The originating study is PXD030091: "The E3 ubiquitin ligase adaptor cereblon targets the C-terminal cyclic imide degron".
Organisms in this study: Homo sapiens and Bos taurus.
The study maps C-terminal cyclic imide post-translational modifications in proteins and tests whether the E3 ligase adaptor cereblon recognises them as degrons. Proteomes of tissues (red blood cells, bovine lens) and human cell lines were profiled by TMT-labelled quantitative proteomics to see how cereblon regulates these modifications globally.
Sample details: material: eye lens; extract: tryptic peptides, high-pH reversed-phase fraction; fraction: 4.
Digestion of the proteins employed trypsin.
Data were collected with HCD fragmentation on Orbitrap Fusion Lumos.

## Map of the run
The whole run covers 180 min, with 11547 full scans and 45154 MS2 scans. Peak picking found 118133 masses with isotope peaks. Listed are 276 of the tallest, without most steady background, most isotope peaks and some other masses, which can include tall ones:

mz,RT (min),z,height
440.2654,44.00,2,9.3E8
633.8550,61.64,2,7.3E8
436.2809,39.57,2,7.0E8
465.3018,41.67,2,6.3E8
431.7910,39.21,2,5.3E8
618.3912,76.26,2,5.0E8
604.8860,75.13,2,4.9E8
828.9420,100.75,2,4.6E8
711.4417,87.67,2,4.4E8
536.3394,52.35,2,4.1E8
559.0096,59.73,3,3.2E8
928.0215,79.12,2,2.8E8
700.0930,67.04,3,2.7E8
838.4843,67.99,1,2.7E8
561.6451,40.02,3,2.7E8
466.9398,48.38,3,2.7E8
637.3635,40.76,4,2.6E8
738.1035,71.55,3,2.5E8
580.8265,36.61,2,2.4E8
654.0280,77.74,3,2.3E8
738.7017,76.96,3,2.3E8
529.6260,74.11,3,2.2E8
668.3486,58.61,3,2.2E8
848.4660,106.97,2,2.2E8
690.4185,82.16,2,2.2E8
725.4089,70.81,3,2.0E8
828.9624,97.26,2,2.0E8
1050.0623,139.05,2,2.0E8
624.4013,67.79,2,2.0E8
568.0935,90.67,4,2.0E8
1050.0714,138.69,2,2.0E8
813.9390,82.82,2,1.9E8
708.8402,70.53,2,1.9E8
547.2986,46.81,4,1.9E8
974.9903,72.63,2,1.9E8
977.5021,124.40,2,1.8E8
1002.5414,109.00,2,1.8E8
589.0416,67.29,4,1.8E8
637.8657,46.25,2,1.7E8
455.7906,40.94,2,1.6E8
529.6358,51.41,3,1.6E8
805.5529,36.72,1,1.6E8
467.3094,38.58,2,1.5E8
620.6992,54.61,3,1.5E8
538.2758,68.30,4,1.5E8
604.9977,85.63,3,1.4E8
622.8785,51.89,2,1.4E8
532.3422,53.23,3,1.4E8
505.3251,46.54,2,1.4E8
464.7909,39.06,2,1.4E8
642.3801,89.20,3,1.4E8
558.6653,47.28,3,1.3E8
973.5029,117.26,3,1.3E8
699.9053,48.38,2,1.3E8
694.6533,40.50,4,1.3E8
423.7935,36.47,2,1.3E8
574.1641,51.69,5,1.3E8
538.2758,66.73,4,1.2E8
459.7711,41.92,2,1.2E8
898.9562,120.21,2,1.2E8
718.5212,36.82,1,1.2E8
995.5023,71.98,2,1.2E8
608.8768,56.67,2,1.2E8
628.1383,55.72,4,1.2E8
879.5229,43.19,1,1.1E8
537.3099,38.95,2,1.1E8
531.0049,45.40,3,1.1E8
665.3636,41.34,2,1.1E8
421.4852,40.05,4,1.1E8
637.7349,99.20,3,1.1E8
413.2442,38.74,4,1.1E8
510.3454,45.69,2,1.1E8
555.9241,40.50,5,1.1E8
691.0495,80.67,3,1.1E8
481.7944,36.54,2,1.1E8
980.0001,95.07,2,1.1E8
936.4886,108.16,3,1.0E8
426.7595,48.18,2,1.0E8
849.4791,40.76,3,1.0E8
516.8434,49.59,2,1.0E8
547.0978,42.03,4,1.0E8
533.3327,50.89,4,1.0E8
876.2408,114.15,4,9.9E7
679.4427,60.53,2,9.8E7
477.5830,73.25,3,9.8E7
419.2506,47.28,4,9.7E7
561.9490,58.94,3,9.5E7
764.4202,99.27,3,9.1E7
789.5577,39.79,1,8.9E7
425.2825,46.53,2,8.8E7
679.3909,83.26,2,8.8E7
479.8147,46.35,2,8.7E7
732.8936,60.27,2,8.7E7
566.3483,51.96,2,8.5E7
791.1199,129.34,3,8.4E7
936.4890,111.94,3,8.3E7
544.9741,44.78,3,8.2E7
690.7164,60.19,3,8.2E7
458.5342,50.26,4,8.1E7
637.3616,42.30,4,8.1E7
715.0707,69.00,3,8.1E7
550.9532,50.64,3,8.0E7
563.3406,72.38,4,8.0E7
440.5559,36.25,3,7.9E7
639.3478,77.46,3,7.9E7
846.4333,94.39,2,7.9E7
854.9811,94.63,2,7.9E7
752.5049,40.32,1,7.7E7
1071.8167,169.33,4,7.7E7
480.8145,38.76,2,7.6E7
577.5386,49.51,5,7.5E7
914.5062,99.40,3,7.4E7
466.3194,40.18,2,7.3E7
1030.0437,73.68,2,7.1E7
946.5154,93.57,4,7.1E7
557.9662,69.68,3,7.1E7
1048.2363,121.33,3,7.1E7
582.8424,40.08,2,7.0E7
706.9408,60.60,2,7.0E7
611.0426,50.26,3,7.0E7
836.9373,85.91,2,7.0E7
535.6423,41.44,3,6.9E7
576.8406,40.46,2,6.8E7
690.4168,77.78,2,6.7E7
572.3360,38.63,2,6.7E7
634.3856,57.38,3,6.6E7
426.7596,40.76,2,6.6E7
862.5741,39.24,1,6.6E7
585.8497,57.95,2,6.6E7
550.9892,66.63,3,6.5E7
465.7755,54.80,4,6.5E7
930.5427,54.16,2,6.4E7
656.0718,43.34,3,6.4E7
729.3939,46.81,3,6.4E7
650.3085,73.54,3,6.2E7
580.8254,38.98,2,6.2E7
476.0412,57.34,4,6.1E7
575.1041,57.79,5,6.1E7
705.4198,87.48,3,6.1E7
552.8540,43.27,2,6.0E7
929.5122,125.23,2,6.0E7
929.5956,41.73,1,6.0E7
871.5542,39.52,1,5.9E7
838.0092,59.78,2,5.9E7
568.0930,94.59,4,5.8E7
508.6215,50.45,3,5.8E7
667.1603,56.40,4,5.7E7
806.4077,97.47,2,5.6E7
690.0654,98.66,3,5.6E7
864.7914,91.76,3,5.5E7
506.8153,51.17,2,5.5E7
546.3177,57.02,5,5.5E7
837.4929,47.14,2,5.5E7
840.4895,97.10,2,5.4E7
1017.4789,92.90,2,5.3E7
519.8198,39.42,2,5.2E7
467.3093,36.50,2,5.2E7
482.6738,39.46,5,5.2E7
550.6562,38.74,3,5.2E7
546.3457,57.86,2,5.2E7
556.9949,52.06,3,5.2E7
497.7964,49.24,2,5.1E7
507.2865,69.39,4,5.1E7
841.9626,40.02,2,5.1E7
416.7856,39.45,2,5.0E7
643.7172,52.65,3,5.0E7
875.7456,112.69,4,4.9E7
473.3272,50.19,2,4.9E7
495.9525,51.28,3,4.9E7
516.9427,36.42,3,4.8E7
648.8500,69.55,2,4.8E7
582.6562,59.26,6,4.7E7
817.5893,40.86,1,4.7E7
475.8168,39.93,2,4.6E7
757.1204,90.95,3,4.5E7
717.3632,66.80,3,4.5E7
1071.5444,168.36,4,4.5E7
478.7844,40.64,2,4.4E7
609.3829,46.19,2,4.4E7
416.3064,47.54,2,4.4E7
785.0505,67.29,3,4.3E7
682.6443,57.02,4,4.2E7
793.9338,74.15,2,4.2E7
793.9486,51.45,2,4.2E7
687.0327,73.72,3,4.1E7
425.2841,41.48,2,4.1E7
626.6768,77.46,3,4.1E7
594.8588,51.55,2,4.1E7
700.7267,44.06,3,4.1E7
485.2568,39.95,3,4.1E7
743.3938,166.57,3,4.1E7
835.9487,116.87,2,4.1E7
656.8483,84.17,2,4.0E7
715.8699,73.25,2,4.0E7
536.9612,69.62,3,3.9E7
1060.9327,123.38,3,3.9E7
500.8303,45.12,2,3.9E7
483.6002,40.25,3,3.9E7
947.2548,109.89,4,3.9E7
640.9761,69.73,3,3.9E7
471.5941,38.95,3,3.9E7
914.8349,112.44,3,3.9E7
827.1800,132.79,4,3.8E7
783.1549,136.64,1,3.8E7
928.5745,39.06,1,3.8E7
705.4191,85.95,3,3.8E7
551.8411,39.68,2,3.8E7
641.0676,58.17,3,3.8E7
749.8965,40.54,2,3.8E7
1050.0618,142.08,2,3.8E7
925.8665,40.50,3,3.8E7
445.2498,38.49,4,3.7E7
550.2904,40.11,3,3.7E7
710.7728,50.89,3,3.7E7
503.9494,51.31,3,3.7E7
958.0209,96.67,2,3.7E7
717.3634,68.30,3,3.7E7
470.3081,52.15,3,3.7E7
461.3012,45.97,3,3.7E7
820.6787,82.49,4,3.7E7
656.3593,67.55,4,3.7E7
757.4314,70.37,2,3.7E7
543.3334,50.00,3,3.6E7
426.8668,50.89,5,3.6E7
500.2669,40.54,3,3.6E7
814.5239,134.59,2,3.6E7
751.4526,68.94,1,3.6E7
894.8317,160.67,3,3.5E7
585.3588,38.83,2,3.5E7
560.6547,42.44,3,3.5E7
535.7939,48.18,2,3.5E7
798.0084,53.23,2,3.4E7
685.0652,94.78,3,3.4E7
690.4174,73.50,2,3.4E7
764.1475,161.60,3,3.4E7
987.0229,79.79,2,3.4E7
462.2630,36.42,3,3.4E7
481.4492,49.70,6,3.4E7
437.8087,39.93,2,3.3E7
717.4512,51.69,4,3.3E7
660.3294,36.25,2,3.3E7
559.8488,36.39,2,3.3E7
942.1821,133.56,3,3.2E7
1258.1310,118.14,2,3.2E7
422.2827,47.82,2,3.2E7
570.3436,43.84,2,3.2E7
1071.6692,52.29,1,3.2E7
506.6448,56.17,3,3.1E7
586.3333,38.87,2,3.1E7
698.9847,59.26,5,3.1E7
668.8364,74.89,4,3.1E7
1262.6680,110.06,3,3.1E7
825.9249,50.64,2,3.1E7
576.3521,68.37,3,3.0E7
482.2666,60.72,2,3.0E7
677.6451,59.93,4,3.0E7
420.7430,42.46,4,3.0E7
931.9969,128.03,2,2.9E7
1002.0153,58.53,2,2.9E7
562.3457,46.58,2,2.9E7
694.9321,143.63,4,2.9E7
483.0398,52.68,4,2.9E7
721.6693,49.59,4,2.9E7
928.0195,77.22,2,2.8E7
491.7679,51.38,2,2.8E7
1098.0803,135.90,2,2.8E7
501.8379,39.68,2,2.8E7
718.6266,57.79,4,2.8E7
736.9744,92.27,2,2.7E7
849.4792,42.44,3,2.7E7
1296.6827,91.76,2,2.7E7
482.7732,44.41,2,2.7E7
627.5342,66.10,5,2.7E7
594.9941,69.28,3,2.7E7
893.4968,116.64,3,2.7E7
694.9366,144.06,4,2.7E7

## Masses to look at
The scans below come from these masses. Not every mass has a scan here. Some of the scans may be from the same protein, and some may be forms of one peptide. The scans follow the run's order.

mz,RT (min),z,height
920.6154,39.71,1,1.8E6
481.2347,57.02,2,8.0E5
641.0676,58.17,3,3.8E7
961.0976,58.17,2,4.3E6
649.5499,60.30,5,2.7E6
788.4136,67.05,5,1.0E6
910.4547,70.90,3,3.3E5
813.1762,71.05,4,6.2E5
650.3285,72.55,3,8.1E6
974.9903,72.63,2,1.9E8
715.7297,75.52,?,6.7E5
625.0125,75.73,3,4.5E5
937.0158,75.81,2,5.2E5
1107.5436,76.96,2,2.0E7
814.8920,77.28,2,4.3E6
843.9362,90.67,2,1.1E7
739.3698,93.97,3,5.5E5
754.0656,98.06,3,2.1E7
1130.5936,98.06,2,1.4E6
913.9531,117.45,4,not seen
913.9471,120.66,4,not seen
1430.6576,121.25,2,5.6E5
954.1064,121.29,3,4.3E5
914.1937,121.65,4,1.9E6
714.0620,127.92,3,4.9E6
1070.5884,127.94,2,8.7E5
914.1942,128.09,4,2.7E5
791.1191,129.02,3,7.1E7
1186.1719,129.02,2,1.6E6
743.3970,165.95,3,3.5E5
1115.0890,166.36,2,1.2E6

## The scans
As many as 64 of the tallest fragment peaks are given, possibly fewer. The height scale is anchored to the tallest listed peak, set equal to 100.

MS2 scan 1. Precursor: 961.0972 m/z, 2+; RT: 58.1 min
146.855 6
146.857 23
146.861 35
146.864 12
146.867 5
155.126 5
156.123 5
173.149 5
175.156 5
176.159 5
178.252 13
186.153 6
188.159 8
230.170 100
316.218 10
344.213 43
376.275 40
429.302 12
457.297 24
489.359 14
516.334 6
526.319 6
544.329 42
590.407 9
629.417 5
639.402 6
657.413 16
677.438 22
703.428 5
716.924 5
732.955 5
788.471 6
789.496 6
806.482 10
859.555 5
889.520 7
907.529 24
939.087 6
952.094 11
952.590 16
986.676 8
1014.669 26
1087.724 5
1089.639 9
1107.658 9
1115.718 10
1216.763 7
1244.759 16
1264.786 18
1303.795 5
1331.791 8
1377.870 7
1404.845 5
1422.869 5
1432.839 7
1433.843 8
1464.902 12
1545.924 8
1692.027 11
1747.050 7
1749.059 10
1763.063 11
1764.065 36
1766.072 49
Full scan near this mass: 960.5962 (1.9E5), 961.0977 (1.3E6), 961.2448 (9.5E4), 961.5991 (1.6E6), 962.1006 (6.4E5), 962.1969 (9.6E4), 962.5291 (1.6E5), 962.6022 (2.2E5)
Putative peptide: (tmt)-NLSIK(tmt)TESTLK(tmt), probability 99%
Source protein: Fatty acid-binding protein 5 (FABP5, P55052)
Peak annotations: [(230.17, "cleaved tag"), (344.21, "b1"), (544.33, "b3"), (376.28, "y1"), (1014.67, "b5"), (907.53, "y6"), (457.30, "b2"), (677.44, "y4"), (1264.79, "y7"), (1244.76, "b7"), (657.41, "b4"), (952.59, "prec-NH3²⁺"), (489.36, "y2"), (429.30, "a2"), (1464.90, "y9"), (952.09, "prec-H2O²⁺"), (316.22, "a1"), (1115.72, "b6"), (806.48, "y5"), (590.41, "y3"), (1433.84, "b9 13C"), (1331.79, "b8"), (1545.92, "b10"), (986.68, "a5"), (1377.87, "y8"), (889.52, "y6-H2O"), (1432.84, "b9"), (1216.76, "a7"), (788.47, "y5-H2O"), (516.33, "a3"), (526.32, "b3-H2O"), (639.40, "b4-H2O"), (789.50, "y10²⁺"), (1303.80, "a8"), (629.42, "a4"), (716.92, "b9²⁺"), (732.96, "y9²⁺"), (1087.72, "a6"), (1404.85, "a9")]

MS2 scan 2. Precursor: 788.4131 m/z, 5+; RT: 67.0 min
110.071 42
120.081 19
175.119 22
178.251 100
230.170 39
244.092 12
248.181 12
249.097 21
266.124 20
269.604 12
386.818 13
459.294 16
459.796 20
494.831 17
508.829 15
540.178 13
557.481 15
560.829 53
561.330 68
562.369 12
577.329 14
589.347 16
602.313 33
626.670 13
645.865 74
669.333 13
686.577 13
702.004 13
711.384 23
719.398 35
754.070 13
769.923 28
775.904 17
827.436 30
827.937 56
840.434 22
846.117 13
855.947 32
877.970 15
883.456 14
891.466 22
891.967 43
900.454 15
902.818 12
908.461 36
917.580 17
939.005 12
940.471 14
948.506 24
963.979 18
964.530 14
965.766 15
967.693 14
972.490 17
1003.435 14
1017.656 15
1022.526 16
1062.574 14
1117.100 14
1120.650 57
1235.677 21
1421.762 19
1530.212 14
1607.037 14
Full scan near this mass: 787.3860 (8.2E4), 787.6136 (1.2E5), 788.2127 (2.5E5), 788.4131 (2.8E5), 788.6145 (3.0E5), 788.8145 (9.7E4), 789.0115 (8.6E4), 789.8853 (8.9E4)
Putative peptide: (tmt)-K(tmt)TQTVC(cam)NFTDGALVQHQEWDGK(tmt)ESTITR at M+1, probability 80%; else none of these, probability 20%
Source protein: Fatty acid-binding protein 5 (FABP5, P55052), if the peptide is right
Peak annotations: [(645.87, "b7²⁺"), (561.33, "y8²⁺ 13C"), (1120.65, "y8"), (827.94, "b10²⁺ 13C"), (560.83, "y8²⁺"), (891.97, "b12²⁺ 13C"), (110.07, "imm. H"), (230.17, "cleaved tag"), (908.46, "y13²⁺"), (719.40, "b8²⁺"), (855.95, "b11²⁺"), (827.44, "b10²⁺"), (769.92, "b9²⁺"), (711.38, "y10²⁺"), (891.47, "b12²⁺"), (175.12, "y1"), (1235.68, "y9"), (266.12, "internal QH"), (459.80, "b4²⁺ 13C"), (1421.76, "y10"), (120.08, "imm. F"), (963.98, "y14-NH3²⁺"), (775.90, "y11²⁺"), (917.58, "b4"), (972.49, "y14²⁺"), (459.29, "b4²⁺"), (508.83, "b5²⁺"), (577.33, "y5"), (244.09, "internal DGA"), (939.01, "b13-H2O²⁺")]

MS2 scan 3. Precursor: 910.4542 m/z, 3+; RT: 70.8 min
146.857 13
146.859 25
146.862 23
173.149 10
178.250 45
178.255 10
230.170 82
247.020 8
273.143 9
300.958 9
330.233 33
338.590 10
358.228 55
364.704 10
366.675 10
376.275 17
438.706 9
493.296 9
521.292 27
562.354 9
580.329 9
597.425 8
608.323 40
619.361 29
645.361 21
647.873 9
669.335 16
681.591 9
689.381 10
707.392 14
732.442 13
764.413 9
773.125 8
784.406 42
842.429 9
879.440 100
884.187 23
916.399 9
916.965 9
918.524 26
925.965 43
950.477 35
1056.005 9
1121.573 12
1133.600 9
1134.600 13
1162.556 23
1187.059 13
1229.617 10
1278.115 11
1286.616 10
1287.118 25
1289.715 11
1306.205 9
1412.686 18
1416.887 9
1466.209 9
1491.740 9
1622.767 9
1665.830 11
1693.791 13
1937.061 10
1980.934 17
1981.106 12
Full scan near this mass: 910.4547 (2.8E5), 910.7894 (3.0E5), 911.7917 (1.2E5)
Putative peptide: (tmt)-QYSVGDAPDYDRSQWLNEK(tmt), probability 99%
Source protein: Glutathione S-transferase Mu 1 (GSTM1, Q9N0V4)
Peak annotations: [(879.44, "b6"), (230.17, "cleaved tag"), (358.23, "b1"), (925.97, "y13²⁺"), (784.41, "y10²⁺"), (608.32, "b3"), (950.48, "b7"), (330.23, "a1"), (619.36, "y3"), (521.29, "b2"), (918.52, "y5"), (1162.56, "b9"), (645.36, "y8²⁺"), (376.28, "y1"), (707.39, "b4"), (732.44, "y4"), (1289.72, "y8"), (689.38, "b4-H2O"), (493.30, "a2"), (1056.01, "b16²⁺"), (764.41, "b5"), (580.33, "a3"), (916.97, "y13-H2O²⁺")]

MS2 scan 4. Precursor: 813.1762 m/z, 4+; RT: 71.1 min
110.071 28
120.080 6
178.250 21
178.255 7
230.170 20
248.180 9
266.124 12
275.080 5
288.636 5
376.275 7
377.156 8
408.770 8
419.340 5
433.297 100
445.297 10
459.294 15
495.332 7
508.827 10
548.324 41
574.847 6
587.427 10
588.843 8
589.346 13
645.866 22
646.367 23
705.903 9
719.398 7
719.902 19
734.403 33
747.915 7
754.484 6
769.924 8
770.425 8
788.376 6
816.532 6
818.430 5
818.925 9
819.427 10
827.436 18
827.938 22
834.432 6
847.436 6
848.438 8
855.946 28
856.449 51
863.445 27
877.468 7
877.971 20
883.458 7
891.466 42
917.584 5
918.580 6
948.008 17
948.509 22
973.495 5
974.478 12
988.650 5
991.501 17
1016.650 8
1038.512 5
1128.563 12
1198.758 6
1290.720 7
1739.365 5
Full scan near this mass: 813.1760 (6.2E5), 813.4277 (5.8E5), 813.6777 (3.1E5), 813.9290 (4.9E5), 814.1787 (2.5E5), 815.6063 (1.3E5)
Putative peptide: (tmt)-K(tmt)TQTVC(cam)NFTDGALVQHQEWDGK(tmt), probability 99%
Source protein: Fatty acid-binding protein 5 (FABP5, P55052)
Peak annotations: [(433.30, "y2"), (856.45, "b11²⁺ 13C"), (891.47, "b12²⁺"), (548.32, "y3"), (734.40, "y4"), (855.95, "b11²⁺"), (110.07, "imm. H"), (863.45, "y5"), (646.37, "b7²⁺ 13C"), (827.94, "b10²⁺ 13C"), (948.51, "b13²⁺ 13C"), (645.87, "b7²⁺"), (230.17, "cleaved tag"), (827.44, "b10²⁺"), (948.01, "b13²⁺"), (991.50, "y6"), (459.29, "b4²⁺"), (266.12, "internal QH"), (1128.56, "y7"), (974.48, "y6-NH3"), (819.43, "b10-NH3²⁺ 13C"), (508.83, "b5²⁺"), (587.43, "b1"), (818.93, "b10-NH3²⁺"), (588.84, "b6²⁺"), (408.77, "b3²⁺"), (770.43, "b9²⁺ 13C"), (1016.65, "b5"), (769.92, "b9²⁺"), (719.40, "b8²⁺"), (1290.72, "b7"), (376.28, "y1"), (120.08, "imm. F"), (816.53, "b3"), (847.44, "b11-NH3²⁺"), (918.58, "b4 13C"), (973.50, "y6-H2O"), (917.58, "b4"), (988.65, "a5"), (275.08, "internal C(cam)N"), (818.43, "b10-H2O²⁺")]

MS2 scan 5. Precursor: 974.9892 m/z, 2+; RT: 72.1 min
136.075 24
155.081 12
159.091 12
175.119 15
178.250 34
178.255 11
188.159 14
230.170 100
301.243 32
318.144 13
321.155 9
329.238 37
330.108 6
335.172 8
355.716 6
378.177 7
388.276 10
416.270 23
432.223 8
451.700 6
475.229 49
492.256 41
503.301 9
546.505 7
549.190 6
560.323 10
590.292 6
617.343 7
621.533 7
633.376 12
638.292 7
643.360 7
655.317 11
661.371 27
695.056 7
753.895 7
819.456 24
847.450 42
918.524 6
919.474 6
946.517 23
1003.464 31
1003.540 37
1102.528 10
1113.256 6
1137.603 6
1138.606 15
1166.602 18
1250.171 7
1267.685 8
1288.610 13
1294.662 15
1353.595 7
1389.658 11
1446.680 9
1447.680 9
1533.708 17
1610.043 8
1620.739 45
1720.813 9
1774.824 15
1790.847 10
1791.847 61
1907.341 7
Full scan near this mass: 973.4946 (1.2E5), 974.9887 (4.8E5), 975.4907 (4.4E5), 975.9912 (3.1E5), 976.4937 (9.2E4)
Putative peptide: (tmt)-VSSGTWVGYQYPGYR, probability 99%
Source protein: Beta-crystallin B1 (CRYBB1, P07318)
Peak annotations: [(230.17, "cleaved tag"), (475.23, "y4-NH3"), (1620.74, "y14"), (847.45, "b6"), (492.26, "y4"), (329.24, "b1"), (1003.54, "b8"), (301.24, "a1"), (1003.46, "y8"), (661.37, "b5"), (136.08, "imm. Y"), (819.46, "a6"), (416.27, "b2"), (946.52, "b7"), (1166.60, "b9"), (1533.71, "y13"), (175.12, "y1"), (1138.61, "a9"), (1294.66, "b10"), (1288.61, "y10"), (318.14, "internal YPG"), (159.09, "imm. W"), (633.38, "a5"), (155.08, "internal PG"), (655.32, "y5"), (1389.66, "y11"), (560.32, "b4"), (1102.53, "y9"), (388.28, "a2"), (1447.68, "y12 13C"), (503.30, "b3"), (321.16, "y2-NH3"), (1446.68, "y12"), (643.36, "b5-H2O"), (378.18, "y3-NH3"), (638.29, "y5-NH3"), (918.52, "a7")]

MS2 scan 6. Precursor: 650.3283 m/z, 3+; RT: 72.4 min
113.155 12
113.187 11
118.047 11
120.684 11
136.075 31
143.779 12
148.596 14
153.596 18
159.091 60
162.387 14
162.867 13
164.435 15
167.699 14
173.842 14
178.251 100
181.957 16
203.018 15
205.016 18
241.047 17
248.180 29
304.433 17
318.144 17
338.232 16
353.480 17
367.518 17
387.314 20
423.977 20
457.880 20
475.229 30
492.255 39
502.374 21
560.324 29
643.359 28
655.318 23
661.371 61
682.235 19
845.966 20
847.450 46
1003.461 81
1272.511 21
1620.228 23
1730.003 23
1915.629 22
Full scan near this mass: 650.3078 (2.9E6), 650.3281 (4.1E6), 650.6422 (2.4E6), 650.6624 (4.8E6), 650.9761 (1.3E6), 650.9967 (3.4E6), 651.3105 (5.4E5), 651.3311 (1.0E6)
The same neutral mass as scan 5, at another charge and at about the same time. Recurring here: scan 5's b4, b5, b6, y4, y5 and y8.
Putative peptide: (tmt)-VSSGTWVGYQYPGYR, probability 90%
Source protein: Beta-crystallin B1 (CRYBB1, P07318)
Peak annotations: [(1003.46, "y8"), (661.37, "b5"), (159.09, "imm. W"), (847.45, "b6"), (492.26, "y4"), (136.08, "imm. Y"), (475.23, "y4-NH3"), (560.32, "b4"), (643.36, "b5-H2O"), (655.32, "y5"), (318.14, "internal YPG")]

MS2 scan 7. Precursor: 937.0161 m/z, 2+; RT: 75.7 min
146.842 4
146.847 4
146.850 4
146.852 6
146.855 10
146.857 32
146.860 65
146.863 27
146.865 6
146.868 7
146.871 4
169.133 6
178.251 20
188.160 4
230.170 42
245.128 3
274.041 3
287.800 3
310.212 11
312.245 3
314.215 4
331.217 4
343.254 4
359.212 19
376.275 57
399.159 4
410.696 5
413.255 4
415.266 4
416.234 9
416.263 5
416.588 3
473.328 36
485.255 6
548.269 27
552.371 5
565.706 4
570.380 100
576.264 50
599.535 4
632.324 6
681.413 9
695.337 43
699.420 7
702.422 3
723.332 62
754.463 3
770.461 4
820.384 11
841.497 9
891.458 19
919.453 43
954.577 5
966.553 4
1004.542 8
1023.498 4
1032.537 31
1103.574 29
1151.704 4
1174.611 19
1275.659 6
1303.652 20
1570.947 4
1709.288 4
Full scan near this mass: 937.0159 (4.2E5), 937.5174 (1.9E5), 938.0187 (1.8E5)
Putative peptide: (tmt)-EGC(cam)FPVLAAEPPK(tmt), probability 99%
Source protein: Beta-crystallin B1 (CRYBB1, P07318)
Peak annotations: [(570.38, "y3"), (723.33, "b4"), (376.28, "y1"), (576.26, "b3"), (695.34, "a4"), (919.45, "b6"), (230.17, "cleaved tag"), (473.33, "y2"), (1032.54, "b7"), (1103.57, "b8"), (548.27, "a3"), (1303.65, "b10"), (359.21, "b1"), (891.46, "a6"), (1174.61, "b9"), (820.38, "b5"), (310.21, "internal PVL"), (681.41, "y4-H2O"), (416.23, "b2"), (841.50, "y6"), (1004.54, "a7"), (699.42, "y4"), (1275.66, "a10"), (954.58, "y7"), (552.37, "y3-H2O"), (331.22, "a1"), (770.46, "y5"), (245.13, "internal FP")]

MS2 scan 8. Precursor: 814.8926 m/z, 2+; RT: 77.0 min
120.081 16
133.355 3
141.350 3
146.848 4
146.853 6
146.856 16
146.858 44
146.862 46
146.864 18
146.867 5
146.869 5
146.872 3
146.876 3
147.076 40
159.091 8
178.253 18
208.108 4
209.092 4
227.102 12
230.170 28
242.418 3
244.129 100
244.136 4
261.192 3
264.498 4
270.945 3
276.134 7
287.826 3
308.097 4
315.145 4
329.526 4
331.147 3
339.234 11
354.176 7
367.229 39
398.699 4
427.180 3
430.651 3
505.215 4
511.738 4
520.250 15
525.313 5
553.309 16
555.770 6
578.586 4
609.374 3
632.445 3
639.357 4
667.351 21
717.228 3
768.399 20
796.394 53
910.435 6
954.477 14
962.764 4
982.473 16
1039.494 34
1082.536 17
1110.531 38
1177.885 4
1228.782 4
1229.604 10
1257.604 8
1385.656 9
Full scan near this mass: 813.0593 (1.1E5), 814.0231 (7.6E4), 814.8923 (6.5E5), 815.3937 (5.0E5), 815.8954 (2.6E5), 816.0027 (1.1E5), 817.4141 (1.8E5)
Putative peptide: (tmt)-HWNEWGAFQPQ, probability 99%
Source protein: Beta-crystallin B1 (CRYBB1, P07318)
Peak annotations: [(244.13, "y2"), (796.39, "b4"), (147.08, "y1"), (367.23, "b1"), (1110.53, "b7"), (1039.49, "b6"), (230.17, "cleaved tag"), (667.35, "b3"), (768.40, "a4"), (1082.54, "a7"), (120.08, "imm. F"), (553.31, "b2"), (982.47, "b5"), (520.25, "b6²⁺"), (954.48, "a5"), (227.10, "y2-NH3"), (339.23, "a1"), (1229.60, "a8"), (1385.66, "b9"), (159.09, "imm. W"), (1257.60, "b8"), (276.13, "internal FQ"), (354.18, "y3-H2O"), (555.77, "b7²⁺"), (525.31, "a2"), (315.15, "internal WGA"), (639.36, "a3"), (511.74, "b6-NH3²⁺")]

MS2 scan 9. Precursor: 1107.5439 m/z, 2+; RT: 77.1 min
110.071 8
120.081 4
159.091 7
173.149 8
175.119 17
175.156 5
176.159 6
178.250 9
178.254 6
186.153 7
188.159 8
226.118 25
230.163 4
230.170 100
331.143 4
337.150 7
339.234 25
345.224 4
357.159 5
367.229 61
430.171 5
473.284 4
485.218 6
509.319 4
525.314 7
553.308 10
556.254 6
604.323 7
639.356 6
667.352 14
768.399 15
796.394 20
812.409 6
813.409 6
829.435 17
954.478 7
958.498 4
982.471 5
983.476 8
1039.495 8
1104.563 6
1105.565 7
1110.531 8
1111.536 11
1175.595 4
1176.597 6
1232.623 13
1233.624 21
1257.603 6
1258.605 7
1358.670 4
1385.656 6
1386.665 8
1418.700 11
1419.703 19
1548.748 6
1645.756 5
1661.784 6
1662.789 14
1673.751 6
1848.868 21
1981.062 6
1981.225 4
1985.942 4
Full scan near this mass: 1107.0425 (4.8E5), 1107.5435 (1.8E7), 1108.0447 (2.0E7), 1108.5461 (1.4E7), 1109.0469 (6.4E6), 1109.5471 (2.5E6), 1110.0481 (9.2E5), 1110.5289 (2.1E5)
Against scan 8, this peptide measures about 585.30 Da heavier. The peaks in common include scan 8's b2, b3, b4, b5, b6, b7, b8 and b9. Shifted by that mass: scan 8's y2 to 829.44 (y7 here).
Putative peptide: (tmt)-HWNEWGAFQPQMQAVR, probability 99%
Source protein: Beta-crystallin B1 (CRYBB1, P07318)
Peak annotations: [(230.17, "cleaved tag"), (367.23, "b1"), (339.23, "a1"), (226.12, "internal QP"), (796.39, "b4"), (829.44, "y7"), (175.12, "y1"), (768.40, "a4"), (667.35, "b3"), (1232.62, "y11"), (1418.70, "y12"), (553.31, "b2"), (1386.67, "b9 13C"), (1039.50, "b6"), (110.07, "imm. H"), (1110.53, "b7"), (525.31, "a2"), (1105.57, "y9 13C"), (159.09, "imm. W"), (954.48, "a5"), (1258.61, "b8 13C"), (604.32, "y5"), (556.25, "internal PQMQA"), (1257.60, "b8"), (1385.66, "b9"), (485.22, "internal QPQM"), (812.41, "y7-NH3"), (1661.78, "y14"), (1104.56, "y9"), (639.36, "a3"), (982.47, "b5"), (357.16, "internal PQM"), (430.17, "internal WNE"), (120.08, "imm. F"), (331.14, "internal MQA"), (345.22, "y3"), (473.28, "y4"), (1175.60, "y10")]

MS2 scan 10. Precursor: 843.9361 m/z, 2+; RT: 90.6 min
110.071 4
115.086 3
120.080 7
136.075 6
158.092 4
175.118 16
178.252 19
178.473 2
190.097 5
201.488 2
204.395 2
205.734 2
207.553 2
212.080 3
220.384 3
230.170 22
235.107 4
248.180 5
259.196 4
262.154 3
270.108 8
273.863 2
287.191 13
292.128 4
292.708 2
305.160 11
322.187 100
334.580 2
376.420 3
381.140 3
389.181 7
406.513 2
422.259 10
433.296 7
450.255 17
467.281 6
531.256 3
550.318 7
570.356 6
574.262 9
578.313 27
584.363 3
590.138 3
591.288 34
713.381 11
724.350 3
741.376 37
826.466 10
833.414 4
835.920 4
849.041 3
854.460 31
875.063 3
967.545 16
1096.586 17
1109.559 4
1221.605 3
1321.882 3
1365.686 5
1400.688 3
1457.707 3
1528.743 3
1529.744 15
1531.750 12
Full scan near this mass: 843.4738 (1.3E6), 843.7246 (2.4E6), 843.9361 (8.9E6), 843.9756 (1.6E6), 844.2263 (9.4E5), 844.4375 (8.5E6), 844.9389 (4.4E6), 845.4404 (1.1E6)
Putative peptide: (tmt)-GYQYLLEPGDFR, probability 99%
Source protein: Beta-crystallin B1 (CRYBB1, P07318)
Peak annotations: [(322.19, "y2"), (741.38, "b4"), (591.29, "y5"), (854.46, "b5"), (578.31, "b3"), (230.17, "cleaved tag"), (1096.59, "b7"), (450.26, "b2"), (175.12, "y1"), (967.55, "b6"), (287.19, "b1"), (305.16, "y2-NH3"), (713.38, "a4"), (826.47, "a5"), (422.26, "a2"), (574.26, "y5-NH3"), (270.11, "internal PGD"), (550.32, "a3"), (120.08, "imm. F"), (136.08, "imm. Y"), (1365.69, "b10"), (833.41, "y7"), (158.09, "y1-NH3"), (1109.56, "y9"), (292.13, "internal YQ"), (259.20, "a1"), (1400.69, "y11"), (724.35, "b4-NH3")]

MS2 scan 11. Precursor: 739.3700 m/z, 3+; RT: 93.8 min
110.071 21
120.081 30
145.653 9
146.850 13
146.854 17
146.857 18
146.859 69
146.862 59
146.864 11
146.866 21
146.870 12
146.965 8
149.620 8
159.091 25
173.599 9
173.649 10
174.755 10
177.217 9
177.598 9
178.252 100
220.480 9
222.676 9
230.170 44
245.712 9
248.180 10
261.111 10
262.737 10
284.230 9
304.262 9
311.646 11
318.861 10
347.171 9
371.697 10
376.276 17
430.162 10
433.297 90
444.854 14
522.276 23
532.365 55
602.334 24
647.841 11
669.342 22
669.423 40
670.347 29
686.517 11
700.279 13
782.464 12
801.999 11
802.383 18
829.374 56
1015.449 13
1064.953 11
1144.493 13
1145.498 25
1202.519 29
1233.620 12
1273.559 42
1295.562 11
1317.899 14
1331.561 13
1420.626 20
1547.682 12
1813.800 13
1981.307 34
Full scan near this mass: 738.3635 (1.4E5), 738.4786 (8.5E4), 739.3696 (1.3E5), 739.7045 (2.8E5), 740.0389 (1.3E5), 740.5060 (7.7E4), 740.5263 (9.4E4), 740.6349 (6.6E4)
Putative peptide: (tmt)-EYFC(cam)WEGAFQHVGK(tmt), probability 99%
Source protein: Elongation factor 1-gamma (EEF1G, Q3SZV3)
Peak annotations: [(433.30, "y2"), (829.37, "b4"), (532.37, "y3"), (230.17, "cleaved tag"), (669.42, "y4"), (120.08, "imm. F"), (159.09, "imm. W"), (522.28, "b2"), (669.34, "b3"), (110.07, "imm. H"), (376.28, "y1"), (1015.45, "b5"), (1144.49, "b6"), (1547.68, "b10"), (347.17, "internal AFQ")]

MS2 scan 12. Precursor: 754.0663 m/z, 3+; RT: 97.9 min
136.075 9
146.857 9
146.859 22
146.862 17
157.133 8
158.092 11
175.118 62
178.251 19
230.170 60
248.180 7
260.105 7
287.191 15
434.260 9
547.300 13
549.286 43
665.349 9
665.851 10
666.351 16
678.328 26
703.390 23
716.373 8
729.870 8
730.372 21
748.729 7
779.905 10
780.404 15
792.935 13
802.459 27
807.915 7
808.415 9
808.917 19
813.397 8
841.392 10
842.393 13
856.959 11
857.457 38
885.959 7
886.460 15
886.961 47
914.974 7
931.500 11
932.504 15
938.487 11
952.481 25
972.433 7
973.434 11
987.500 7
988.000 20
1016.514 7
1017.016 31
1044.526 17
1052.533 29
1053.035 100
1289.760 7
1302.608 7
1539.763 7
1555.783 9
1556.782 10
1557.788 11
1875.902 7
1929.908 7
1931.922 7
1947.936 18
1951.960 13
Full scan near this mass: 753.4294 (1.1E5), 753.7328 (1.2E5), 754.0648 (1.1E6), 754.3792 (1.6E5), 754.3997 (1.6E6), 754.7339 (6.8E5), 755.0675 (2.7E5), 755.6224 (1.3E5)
Putative peptide: (tmt)-GFDEYMK(tmt)EVGVGMALR, probability 99%
Source protein: Fatty acid-binding protein 5 (FABP5, P55052)
Peak annotations: [(175.12, "y1"), (230.17, "cleaved tag"), (549.29, "b3"), (802.46, "y8"), (678.33, "b4"), (703.39, "y7"), (666.35, "b7²⁺ 13C2"), (287.19, "b1"), (547.30, "y5"), (1557.79, "b9"), (158.09, "y1-NH3"), (931.50, "y9"), (665.85, "b7²⁺ 13C"), (841.39, "b5"), (434.26, "b2"), (808.42, "b10²⁺ 13C"), (665.35, "b7²⁺"), (136.08, "imm. Y"), (813.40, "a5"), (729.87, "b8²⁺"), (987.50, "y15²⁺"), (807.92, "b10²⁺"), (972.43, "b6"), (260.11, "internal GMA"), (885.96, "b12²⁺")]

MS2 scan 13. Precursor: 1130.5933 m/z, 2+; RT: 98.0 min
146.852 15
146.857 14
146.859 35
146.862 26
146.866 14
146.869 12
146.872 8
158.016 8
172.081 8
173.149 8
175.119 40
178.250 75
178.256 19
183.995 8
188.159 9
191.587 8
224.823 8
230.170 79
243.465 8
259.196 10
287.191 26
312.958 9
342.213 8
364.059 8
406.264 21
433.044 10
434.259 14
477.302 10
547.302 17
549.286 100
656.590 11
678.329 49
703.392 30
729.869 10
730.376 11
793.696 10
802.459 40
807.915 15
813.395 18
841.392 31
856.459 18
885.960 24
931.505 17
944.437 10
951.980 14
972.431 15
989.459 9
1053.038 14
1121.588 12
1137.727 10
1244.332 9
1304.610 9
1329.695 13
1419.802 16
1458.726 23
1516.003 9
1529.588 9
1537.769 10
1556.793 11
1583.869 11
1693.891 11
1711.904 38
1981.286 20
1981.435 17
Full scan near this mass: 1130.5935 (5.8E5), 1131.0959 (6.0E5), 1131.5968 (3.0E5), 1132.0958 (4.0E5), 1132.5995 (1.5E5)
Same neutral mass as scan 12, in a different charge state and at about the same time. Shared peaks include that scan's b8²⁺, b10²⁺, b12²⁺, y1, y5, y7, y8 and y9.
Putative peptide: (tmt)-GFDEYMK(tmt)EVGVGMALR, probability 99%
Source protein: Fatty acid-binding protein 5 (FABP5, P55052)
Peak annotations: [(549.29, "b3"), (230.17, "cleaved tag"), (678.33, "b4"), (175.12, "y1"), (802.46, "y8"), (1711.90, "y13"), (841.39, "b5"), (703.39, "y7"), (287.19, "b1"), (885.96, "b12²⁺"), (1458.73, "b8"), (406.26, "a2"), (856.46, "y13²⁺"), (813.40, "a5"), (931.51, "y9"), (547.30, "y5"), (1419.80, "y11"), (972.43, "b6"), (807.92, "b10²⁺"), (434.26, "b2"), (1329.70, "b7"), (1121.59, "prec-H2O²⁺"), (1693.89, "y13-H2O"), (730.38, "b8²⁺ 13C"), (259.20, "a1"), (944.44, "a6"), (729.87, "b8²⁺"), (342.21, "y3-NH3")]

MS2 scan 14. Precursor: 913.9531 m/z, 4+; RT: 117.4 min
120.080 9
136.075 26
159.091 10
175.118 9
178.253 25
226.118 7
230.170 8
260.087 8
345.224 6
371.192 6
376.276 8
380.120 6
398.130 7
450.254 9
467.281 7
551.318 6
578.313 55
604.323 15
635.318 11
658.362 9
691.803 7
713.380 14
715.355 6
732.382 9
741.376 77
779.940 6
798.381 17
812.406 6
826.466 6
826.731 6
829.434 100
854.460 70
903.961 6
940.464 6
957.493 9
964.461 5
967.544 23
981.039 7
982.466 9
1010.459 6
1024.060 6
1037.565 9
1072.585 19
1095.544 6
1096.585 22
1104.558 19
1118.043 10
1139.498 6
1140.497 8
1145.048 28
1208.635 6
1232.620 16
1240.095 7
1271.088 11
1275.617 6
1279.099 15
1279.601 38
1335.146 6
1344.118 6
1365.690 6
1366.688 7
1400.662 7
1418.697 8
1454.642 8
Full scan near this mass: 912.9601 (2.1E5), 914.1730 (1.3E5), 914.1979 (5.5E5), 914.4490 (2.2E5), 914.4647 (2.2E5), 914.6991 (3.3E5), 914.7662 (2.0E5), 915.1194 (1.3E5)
Compared with scan 9, the neutral mass is about 1438.71 Da heavier. Recurring here: scan 9's y1, y3, y5, y7, y9, y11 and y12.
Putative peptide: (tmt)-GYQYLLEPGDFRHWNEWGAFQPQMQAVR, probability 90%
Source protein: Beta-crystallin B1 (CRYBB1, P07318)
Peak annotations: [(829.43, "y7"), (741.38, "b4"), (854.46, "b5"), (578.31, "b3"), (1279.60, "y21²⁺ 13C"), (136.08, "imm. Y"), (967.54, "b6"), (1096.59, "b7"), (1104.56, "y9"), (1232.62, "y11"), (1279.10, "y21²⁺"), (604.32, "y5"), (713.38, "a4"), (159.09, "imm. W"), (1118.04, "b16²⁺"), (957.49, "y8"), (175.12, "y1"), (120.08, "imm. F"), (450.25, "b2"), (732.38, "y6"), (230.17, "cleaved tag"), (1418.70, "y12"), (1366.69, "b10 13C"), (226.12, "internal QP"), (826.47, "a5"), (1365.69, "b10"), (345.22, "y3"), (812.41, "y7-NH3"), (826.73, "b18³⁺"), (940.46, "y8-NH3"), (715.36, "y6-NH3")]

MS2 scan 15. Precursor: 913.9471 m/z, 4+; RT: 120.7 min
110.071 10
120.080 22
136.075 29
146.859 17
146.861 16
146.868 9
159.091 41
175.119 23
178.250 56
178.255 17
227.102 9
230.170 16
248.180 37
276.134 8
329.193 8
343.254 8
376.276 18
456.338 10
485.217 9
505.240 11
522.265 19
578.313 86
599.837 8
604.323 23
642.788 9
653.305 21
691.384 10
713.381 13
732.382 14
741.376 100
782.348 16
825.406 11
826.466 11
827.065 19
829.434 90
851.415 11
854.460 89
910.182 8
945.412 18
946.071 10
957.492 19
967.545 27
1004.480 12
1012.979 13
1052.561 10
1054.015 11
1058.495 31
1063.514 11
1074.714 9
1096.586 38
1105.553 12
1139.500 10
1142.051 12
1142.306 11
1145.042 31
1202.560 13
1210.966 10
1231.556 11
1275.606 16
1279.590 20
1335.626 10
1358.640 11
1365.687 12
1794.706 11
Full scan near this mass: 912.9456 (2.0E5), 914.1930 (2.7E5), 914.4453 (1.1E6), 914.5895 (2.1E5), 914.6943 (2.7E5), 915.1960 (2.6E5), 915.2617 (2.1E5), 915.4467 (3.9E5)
The same precursor as scan 14, but 3 min later. The peaks in common include scan 14's b6, b7, b10, y1, y5, y6, y7 and y8.
Putative peptide: (tmt)-GYQYLLEPGDFRHWNEWGAFQPQMQAVR, probability 90%
Source protein: Beta-crystallin B1 (CRYBB1, P07318)
Peak annotations: [(741.38, "b4"), (829.43, "y7"), (854.46, "b5"), (578.31, "b3"), (159.09, "imm. W"), (1096.59, "b7"), (136.08, "imm. Y"), (967.55, "b6"), (175.12, "y1"), (604.32, "y5"), (120.08, "imm. F"), (957.49, "y8"), (230.17, "cleaved tag"), (732.38, "y6"), (713.38, "a4"), (1202.56, "b17-NH3²⁺"), (1365.69, "b10"), (826.47, "a5"), (110.07, "imm. H"), (227.10, "internal EP"), (485.22, "internal QPQM"), (276.13, "internal FQ")]

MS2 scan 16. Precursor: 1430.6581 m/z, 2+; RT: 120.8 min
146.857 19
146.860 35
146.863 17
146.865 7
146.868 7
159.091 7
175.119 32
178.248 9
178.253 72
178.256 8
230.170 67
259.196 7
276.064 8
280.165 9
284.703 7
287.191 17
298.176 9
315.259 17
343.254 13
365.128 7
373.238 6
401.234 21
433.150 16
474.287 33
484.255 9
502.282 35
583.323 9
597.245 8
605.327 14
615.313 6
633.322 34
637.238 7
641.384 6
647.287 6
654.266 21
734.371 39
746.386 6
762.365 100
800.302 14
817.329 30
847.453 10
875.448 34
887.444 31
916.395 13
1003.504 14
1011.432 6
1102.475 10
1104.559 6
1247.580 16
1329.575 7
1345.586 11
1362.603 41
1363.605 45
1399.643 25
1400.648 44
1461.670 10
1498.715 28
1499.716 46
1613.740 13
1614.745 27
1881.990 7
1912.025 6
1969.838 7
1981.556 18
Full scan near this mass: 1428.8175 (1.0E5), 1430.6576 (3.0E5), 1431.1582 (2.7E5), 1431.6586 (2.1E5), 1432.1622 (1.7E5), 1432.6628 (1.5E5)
Putative peptide: (tmt)-GNTMEIQEDDVPSLWVYGFC(cam)DR, probability 99%
Source protein: Beta-crystallin B1 (CRYBB1, P07318)
Peak annotations: [(762.37, "b5"), (230.17, "cleaved tag"), (1499.72, "y12 13C"), (1363.61, "b10 13C"), (1362.60, "b10"), (734.37, "a5"), (502.28, "b3"), (875.45, "b6"), (633.32, "b4"), (474.29, "a3"), (175.12, "y1"), (817.33, "y6"), (1498.72, "y12"), (1399.64, "y11"), (401.23, "b2"), (654.27, "y5"), (287.19, "b1"), (433.15, "y3-NH3"), (1247.58, "b9"), (1003.50, "b7"), (605.33, "a4"), (800.30, "y6-NH3"), (916.40, "y7"), (1613.74, "y13"), (1345.59, "b10-NH3"), (1102.48, "y8"), (847.45, "a6"), (1461.67, "b11"), (583.32, "internal PSLWV"), (484.26, "internal PSLW"), (280.17, "internal PSL-H2O"), (298.18, "internal PSL"), (276.06, "internal C(cam)D"), (597.25, "y4"), (365.13, "internal GFC(cam)"), (159.09, "imm. W"), (259.20, "a1"), (637.24, "y5-NH3"), (615.31, "b4-H2O"), (373.24, "a2"), (746.39, "internal PSLWVY")]

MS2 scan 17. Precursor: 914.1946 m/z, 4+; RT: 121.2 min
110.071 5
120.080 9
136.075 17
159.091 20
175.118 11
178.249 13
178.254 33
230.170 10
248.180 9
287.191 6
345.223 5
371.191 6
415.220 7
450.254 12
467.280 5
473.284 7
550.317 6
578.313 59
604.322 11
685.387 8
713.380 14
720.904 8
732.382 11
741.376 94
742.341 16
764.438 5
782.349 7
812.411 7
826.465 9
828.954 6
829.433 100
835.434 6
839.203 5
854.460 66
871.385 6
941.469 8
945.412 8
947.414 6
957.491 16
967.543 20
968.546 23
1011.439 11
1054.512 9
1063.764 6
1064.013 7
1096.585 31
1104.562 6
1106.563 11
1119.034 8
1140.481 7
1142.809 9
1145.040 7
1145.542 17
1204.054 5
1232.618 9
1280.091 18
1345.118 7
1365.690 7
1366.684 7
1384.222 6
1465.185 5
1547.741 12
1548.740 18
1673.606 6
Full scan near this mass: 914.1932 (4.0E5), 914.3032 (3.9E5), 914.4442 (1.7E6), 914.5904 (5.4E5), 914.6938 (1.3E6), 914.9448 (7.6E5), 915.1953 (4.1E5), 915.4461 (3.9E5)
Against scan 14, this peptide measures about 0.97 Da heavier. The peaks in common include scan 14's y1, y3, y5, y6, y7, y8, y9 and y11.
Putative peptide: (tmt)-GYQYLLEPGDFR(cit)HWNEWGAFQPQMQAVR, probability 60%; else (tmt)-GYQYLLEPGDFRHWN(deam)EWGAFQPQMQAVR, probability 25%; else (tmt)-GYQYLLEPGDFRHWNEWGAFQPQMQAVR at M+1, probability 10%
Source protein: Beta-crystallin B1 (CRYBB1, P07318)
Peak annotations, assuming the first: [(829.43, "y7"), (741.38, "b4"), (854.46, "b5"), (578.31, "b3"), (1096.59, "b7"), (968.55, "b6 13C"), (967.54, "b6"), (159.09, "imm. W"), (1548.74, "y13 13C"), (1145.54, "y18²⁺ 13C"), (136.08, "imm. Y"), (957.49, "y8"), (713.38, "a4"), (450.25, "b2"), (1547.74, "y13"), (175.12, "y1"), (732.38, "y6"), (604.32, "y5"), (230.17, "cleaved tag"), (1232.62, "y11"), (120.08, "imm. F"), (826.47, "a5"), (1145.04, "y18²⁺"), (812.41, "y7-NH3"), (415.22, "y7²⁺"), (473.28, "y4"), (1366.68, "b10 13C"), (1365.69, "b10"), (550.32, "a3"), (287.19, "b1"), (1104.56, "y9"), (345.22, "y3"), (110.07, "imm. H")]

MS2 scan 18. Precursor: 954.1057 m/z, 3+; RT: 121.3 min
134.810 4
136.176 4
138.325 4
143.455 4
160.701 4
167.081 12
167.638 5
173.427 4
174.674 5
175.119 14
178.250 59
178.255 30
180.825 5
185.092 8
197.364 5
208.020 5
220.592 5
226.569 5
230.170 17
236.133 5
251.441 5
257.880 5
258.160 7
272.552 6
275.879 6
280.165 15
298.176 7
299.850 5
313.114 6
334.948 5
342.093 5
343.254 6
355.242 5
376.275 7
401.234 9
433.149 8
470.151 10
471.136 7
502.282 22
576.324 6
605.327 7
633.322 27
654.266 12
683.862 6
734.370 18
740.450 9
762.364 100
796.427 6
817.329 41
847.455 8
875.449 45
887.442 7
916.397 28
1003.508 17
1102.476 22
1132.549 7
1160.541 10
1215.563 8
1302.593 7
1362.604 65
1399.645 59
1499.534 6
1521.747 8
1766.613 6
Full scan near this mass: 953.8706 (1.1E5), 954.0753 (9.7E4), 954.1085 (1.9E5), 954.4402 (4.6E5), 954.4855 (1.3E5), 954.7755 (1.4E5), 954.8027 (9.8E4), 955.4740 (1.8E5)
The same neutral mass as scan 16, in a different charge state. The peaks in common include that scan's b7, b10, y1, y5, y6, y7, y8 and y11.
Putative peptide: (tmt)-GNTMEIQEDDVPSLWVYGFC(cam)DR, probability 99%
Source protein: Beta-crystallin B1 (CRYBB1, P07318)
Peak annotations: [(762.36, "b5"), (1362.60, "b10"), (1399.65, "y11"), (875.45, "b6"), (817.33, "y6"), (916.40, "y7"), (633.32, "b4"), (1102.48, "y8"), (502.28, "b3"), (734.37, "a5"), (230.17, "cleaved tag"), (1003.51, "b7"), (280.17, "internal PSL-H2O"), (175.12, "y1"), (654.27, "y5"), (167.08, "internal PS-H2O"), (401.23, "b2"), (185.09, "internal PS"), (433.15, "y3-NH3"), (1215.56, "y9"), (847.46, "a6"), (1132.55, "b8"), (298.18, "internal PSL"), (605.33, "a4"), (1302.59, "y10")]

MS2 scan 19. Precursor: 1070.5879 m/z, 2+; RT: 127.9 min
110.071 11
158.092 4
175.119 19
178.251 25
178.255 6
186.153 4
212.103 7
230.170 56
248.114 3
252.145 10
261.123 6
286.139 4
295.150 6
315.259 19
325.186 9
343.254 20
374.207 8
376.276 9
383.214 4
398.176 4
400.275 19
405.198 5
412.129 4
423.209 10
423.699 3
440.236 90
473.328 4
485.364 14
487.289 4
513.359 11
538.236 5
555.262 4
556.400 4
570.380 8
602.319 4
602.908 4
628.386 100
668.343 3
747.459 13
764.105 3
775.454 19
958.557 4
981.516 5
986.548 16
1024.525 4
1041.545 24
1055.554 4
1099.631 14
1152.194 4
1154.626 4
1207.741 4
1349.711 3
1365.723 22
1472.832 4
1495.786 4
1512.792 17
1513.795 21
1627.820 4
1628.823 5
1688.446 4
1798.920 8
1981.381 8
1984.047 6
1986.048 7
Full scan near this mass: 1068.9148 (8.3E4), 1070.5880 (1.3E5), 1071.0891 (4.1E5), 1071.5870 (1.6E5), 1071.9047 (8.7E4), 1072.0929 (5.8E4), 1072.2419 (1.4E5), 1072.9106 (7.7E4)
Putative peptide: (tmt)-LGLDFPNLPYLIDGAHR, probability 99%
Source protein: a variant or close relative of Glutathione S-transferase Mu 1 (GSTM1, Q9N0V4)
Peak annotations: [(628.39, "b4"), (440.24, "y4"), (230.17, "cleaved tag"), (1041.55, "y9"), (1365.72, "y12"), (1513.80, "y13 13C"), (343.25, "b1"), (775.45, "b5"), (175.12, "y1"), (315.26, "a1"), (400.28, "b2"), (1512.79, "y13"), (986.55, "b7"), (485.36, "a3"), (1099.63, "b8"), (747.46, "a5"), (513.36, "b3"), (110.07, "imm. H"), (423.21, "y4-NH3"), (325.19, "internal PNL"), (374.21, "internal LPY"), (212.10, "internal PN"), (261.12, "internal PY"), (295.15, "y2-NH3"), (1628.82, "y14 13C"), (538.24, "y5-NH3"), (1024.53, "y9-NH3"), (958.56, "a7"), (602.32, "internal PYLID"), (158.09, "y1-NH3"), (487.29, "internal LPYL"), (1627.82, "y14"), (1154.63, "y10"), (555.26, "y5"), (383.21, "y3"), (1472.83, "b11"), (286.14, "internal GLD"), (668.34, "y6")]

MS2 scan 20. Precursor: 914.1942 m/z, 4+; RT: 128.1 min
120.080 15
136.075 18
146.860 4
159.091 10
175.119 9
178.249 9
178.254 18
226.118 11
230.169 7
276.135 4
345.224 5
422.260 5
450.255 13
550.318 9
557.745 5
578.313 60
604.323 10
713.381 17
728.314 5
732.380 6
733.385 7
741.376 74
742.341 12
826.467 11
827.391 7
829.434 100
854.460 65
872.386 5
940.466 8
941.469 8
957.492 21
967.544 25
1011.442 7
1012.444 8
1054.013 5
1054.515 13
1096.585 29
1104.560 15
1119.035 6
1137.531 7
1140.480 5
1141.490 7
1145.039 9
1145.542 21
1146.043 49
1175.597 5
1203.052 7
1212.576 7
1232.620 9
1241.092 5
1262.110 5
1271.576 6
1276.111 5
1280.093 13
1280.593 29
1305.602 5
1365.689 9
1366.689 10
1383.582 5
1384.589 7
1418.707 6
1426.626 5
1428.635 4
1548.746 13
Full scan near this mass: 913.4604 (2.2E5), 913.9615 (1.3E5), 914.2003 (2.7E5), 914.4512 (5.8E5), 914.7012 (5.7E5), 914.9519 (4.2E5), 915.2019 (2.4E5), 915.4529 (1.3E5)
Relative to scan 14, the neutral mass is about 0.96 Da heavier. The peaks in common include scan 14's y3, y5, y6, y7, y8, y9, y11 and y12.
Putative peptide: (tmt)-GYQYLLEPGDFRHWN(deam)EWGAFQPQMQAVR, probability 60%; else (tmt)-GYQYLLEPGDFR(cit)HWNEWGAFQPQMQAVR, probability 35%
Source protein: Beta-crystallin B1 (CRYBB1, P07318)
Peak annotations, assuming the first: [(829.43, "y7"), (741.38, "b4"), (854.46, "b5"), (578.31, "b3"), (1146.04, "y18²⁺ 13C2"), (1096.59, "b7"), (967.54, "b6"), (957.49, "y8"), (1145.54, "y18²⁺ 13C"), (136.08, "imm. Y"), (713.38, "a4"), (1104.56, "y9"), (120.08, "imm. F"), (450.26, "b2"), (226.12, "internal QP"), (826.47, "a5"), (159.09, "imm. W"), (604.32, "y5"), (1366.69, "b10 13C"), (1365.69, "b10"), (550.32, "a3"), (175.12, "y1"), (1232.62, "y11"), (1145.04, "y18²⁺"), (941.47, "y8-NH3 13C"), (940.47, "y8-NH3"), (230.17, "cleaved tag"), (1203.05, "b17-NH3²⁺"), (732.38, "y6"), (1418.71, "y12"), (1175.60, "y10"), (422.26, "a2"), (345.22, "y3"), (1054.01, "b15²⁺"), (276.14, "internal FQ")]

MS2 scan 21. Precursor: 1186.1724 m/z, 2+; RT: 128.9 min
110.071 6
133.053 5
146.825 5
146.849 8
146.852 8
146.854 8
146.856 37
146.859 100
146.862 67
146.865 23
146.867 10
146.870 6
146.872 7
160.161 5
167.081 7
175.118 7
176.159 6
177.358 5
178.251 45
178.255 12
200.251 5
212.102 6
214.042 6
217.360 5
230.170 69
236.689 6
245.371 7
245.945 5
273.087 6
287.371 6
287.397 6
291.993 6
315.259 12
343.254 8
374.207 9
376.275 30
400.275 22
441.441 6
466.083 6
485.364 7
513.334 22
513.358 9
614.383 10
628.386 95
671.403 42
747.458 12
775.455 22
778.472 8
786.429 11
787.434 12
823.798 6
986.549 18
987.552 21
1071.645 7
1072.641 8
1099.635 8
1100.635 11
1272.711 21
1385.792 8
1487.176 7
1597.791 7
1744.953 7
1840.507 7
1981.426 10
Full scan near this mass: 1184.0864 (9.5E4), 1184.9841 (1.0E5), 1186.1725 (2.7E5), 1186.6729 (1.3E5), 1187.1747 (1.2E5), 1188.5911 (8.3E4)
Putative peptide: (tmt)-LGLDFPNLPYLIDGTHK(tmt), probability 99%
Source protein: Glutathione S-transferase Mu 1 (GSTM1, Q9N0V4) (or a close relative)
Peak annotations: [(628.39, "b4"), (230.17, "cleaved tag"), (671.40, "y4"), (376.28, "y1"), (400.28, "b2"), (775.46, "b5"), (513.33, "y2"), (1272.71, "y9"), (987.55, "b7 13C"), (986.55, "b7"), (747.46, "a5"), (315.26, "a1"), (786.43, "y5"), (1100.64, "b8 13C"), (614.38, "y3"), (513.36, "b3"), (374.21, "internal LPY"), (343.25, "b1"), (1385.79, "y10"), (1099.64, "b8"), (1072.64, "a8 13C"), (485.36, "a3"), (1071.65, "a8"), (110.07, "imm. H")]

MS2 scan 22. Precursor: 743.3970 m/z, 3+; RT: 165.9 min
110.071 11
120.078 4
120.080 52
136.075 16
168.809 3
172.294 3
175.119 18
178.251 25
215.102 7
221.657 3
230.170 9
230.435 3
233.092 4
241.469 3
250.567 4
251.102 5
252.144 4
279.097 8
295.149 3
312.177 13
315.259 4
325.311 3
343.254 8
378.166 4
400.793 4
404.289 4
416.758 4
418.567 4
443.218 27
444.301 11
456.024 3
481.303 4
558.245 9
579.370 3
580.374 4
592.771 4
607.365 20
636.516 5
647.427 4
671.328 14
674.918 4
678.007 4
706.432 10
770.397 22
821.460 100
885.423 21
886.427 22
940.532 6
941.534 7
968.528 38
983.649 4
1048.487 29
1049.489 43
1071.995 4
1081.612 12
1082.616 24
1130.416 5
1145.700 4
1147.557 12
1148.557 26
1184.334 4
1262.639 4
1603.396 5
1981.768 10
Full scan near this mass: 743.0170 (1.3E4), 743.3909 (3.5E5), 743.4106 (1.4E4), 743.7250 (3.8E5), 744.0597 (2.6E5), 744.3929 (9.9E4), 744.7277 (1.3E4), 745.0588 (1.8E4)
Putative peptide: (tmt)-LTYVDFLVYDVLDMHR, probability 90%
Source protein: Glutathione S-transferase Mu 1 (GSTM1, Q9N0V4)
Peak annotations: [(821.46, "b5"), (120.08, "imm. F"), (968.53, "b6"), (1048.49, "y8"), (443.22, "y3"), (770.40, "y6"), (886.43, "y7 13C"), (885.42, "y7"), (607.37, "b3"), (175.12, "y1"), (136.08, "imm. Y"), (671.33, "y5"), (312.18, "y2"), (1081.61, "b7"), (1147.56, "y9"), (110.07, "imm. H"), (444.30, "b2"), (706.43, "b4"), (558.25, "y4"), (230.17, "cleaved tag"), (343.25, "b1"), (279.10, "internal YD"), (941.53, "a6 13C"), (215.10, "internal VD"), (940.53, "a6"), (251.10, "internal YD-CO"), (315.26, "a1"), (378.17, "internal YVD"), (579.37, "a3"), (295.15, "y2-NH3")]

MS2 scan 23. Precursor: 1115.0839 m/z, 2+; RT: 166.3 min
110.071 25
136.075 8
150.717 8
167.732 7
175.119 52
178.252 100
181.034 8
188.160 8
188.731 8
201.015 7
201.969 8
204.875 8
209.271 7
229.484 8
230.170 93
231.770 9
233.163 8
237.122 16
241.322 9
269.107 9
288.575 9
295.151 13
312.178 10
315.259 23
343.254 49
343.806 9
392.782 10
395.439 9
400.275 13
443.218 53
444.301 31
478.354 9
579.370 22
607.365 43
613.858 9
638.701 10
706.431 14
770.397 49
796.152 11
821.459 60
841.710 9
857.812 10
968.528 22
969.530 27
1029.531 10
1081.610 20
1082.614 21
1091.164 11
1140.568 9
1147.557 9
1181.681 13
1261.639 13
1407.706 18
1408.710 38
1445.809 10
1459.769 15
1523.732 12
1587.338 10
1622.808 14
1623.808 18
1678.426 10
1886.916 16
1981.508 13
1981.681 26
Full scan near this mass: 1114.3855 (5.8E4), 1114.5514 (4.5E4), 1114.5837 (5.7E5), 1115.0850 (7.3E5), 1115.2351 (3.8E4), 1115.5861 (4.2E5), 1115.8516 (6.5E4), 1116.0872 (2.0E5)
Putative peptide: (tmt)-LTYVDFLVYDVLDMHR at M+1, probability 99%
Source protein: Glutathione S-transferase Mu 1 (GSTM1, Q9N0V4)
Peak annotations: [(230.17, "cleaved tag"), (821.46, "b5"), (443.22, "y3"), (175.12, "y1"), (343.25, "b1"), (770.40, "y6"), (607.37, "b3"), (1408.71, "y11 13C"), (444.30, "b2"), (969.53, "b6 13C"), (110.07, "imm. H"), (315.26, "a1"), (968.53, "b6"), (579.37, "a3"), (1082.61, "b7 13C"), (1081.61, "b7"), (1407.71, "y11"), (706.43, "b4"), (295.15, "y2-NH3"), (312.18, "y2"), (1147.56, "y9"), (269.11, "internal MH"), (136.08, "imm. Y")]

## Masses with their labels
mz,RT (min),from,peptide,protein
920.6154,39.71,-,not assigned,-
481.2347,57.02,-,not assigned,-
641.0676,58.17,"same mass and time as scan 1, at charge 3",(tmt)-NLSIK(tmt)TESTLK(tmt),FABP5
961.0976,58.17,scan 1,(tmt)-NLSIK(tmt)TESTLK(tmt),FABP5
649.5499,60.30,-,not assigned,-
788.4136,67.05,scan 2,(tmt)-K(tmt)TQTVC(cam)NFTDGALVQHQEWDGK(tmt)ESTITR at M+1 (uncertain),"FABP5, if the peptide is right"
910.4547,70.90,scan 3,(tmt)-QYSVGDAPDYDRSQWLNEK(tmt),GSTM1
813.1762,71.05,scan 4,(tmt)-K(tmt)TQTVC(cam)NFTDGALVQHQEWDGK(tmt),FABP5
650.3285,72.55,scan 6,(tmt)-VSSGTWVGYQYPGYR,CRYBB1
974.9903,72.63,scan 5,(tmt)-VSSGTWVGYQYPGYR,CRYBB1
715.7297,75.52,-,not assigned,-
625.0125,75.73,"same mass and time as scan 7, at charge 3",(tmt)-EGC(cam)FPVLAAEPPK(tmt),CRYBB1
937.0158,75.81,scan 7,(tmt)-EGC(cam)FPVLAAEPPK(tmt),CRYBB1
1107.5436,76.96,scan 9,(tmt)-HWNEWGAFQPQMQAVR,CRYBB1
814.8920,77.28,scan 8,(tmt)-HWNEWGAFQPQ,CRYBB1
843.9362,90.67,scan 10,(tmt)-GYQYLLEPGDFR,CRYBB1
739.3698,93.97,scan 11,(tmt)-EYFC(cam)WEGAFQHVGK(tmt),EEF1G
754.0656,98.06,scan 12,(tmt)-GFDEYMK(tmt)EVGVGMALR,FABP5
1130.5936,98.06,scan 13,(tmt)-GFDEYMK(tmt)EVGVGMALR,FABP5
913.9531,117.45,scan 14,(tmt)-GYQYLLEPGDFRHWNEWGAFQPQMQAVR,CRYBB1
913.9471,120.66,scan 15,(tmt)-GYQYLLEPGDFRHWNEWGAFQPQMQAVR,CRYBB1
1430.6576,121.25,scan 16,(tmt)-GNTMEIQEDDVPSLWVYGFC(cam)DR,CRYBB1
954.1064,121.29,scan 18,(tmt)-GNTMEIQEDDVPSLWVYGFC(cam)DR,CRYBB1
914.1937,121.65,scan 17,(tmt)-GYQYLLEPGDFR(cit)HWNEWGAFQPQMQAVR (modification uncertain),CRYBB1
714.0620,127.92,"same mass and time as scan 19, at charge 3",(tmt)-LGLDFPNLPYLIDGAHR,a variant or close relative of GSTM1
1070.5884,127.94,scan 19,(tmt)-LGLDFPNLPYLIDGAHR,a variant or close relative of GSTM1
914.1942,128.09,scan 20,(tmt)-GYQYLLEPGDFRHWN(deam)EWGAFQPQMQAVR (site uncertain),CRYBB1
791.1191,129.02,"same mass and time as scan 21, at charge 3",(tmt)-LGLDFPNLPYLIDGTHK(tmt),GSTM1 (or a close relative)
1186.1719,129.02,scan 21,(tmt)-LGLDFPNLPYLIDGTHK(tmt),GSTM1 (or a close relative)
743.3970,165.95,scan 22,(tmt)-LTYVDFLVYDVLDMHR,GSTM1
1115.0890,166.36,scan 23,(tmt)-LTYVDFLVYDVLDMHR at M+1,GSTM1

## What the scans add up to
- Scans 1, 4, 12 and 13: 3 peptides of Fatty acid-binding protein 5 (FABP5, P55052). These scans cover residues 18-33, 51-61 and 82-103 of its 135 residues. Scan 2 may belong here too.
- Scans 3, 19, 21, 22 and 23: 4 peptides of Glutathione S-transferase Mu 1 (GSTM1, Q9N0V4) or of its close relatives.
- Scans 5, 6, 7, 8, 9, 10, 14, 15, 16, 17, 18 and 20: 7 peptides of Beta-crystallin B1 (CRYBB1, P07318). These scans cover residues 162-183, 189-231 and 241-253 of its 253 residues.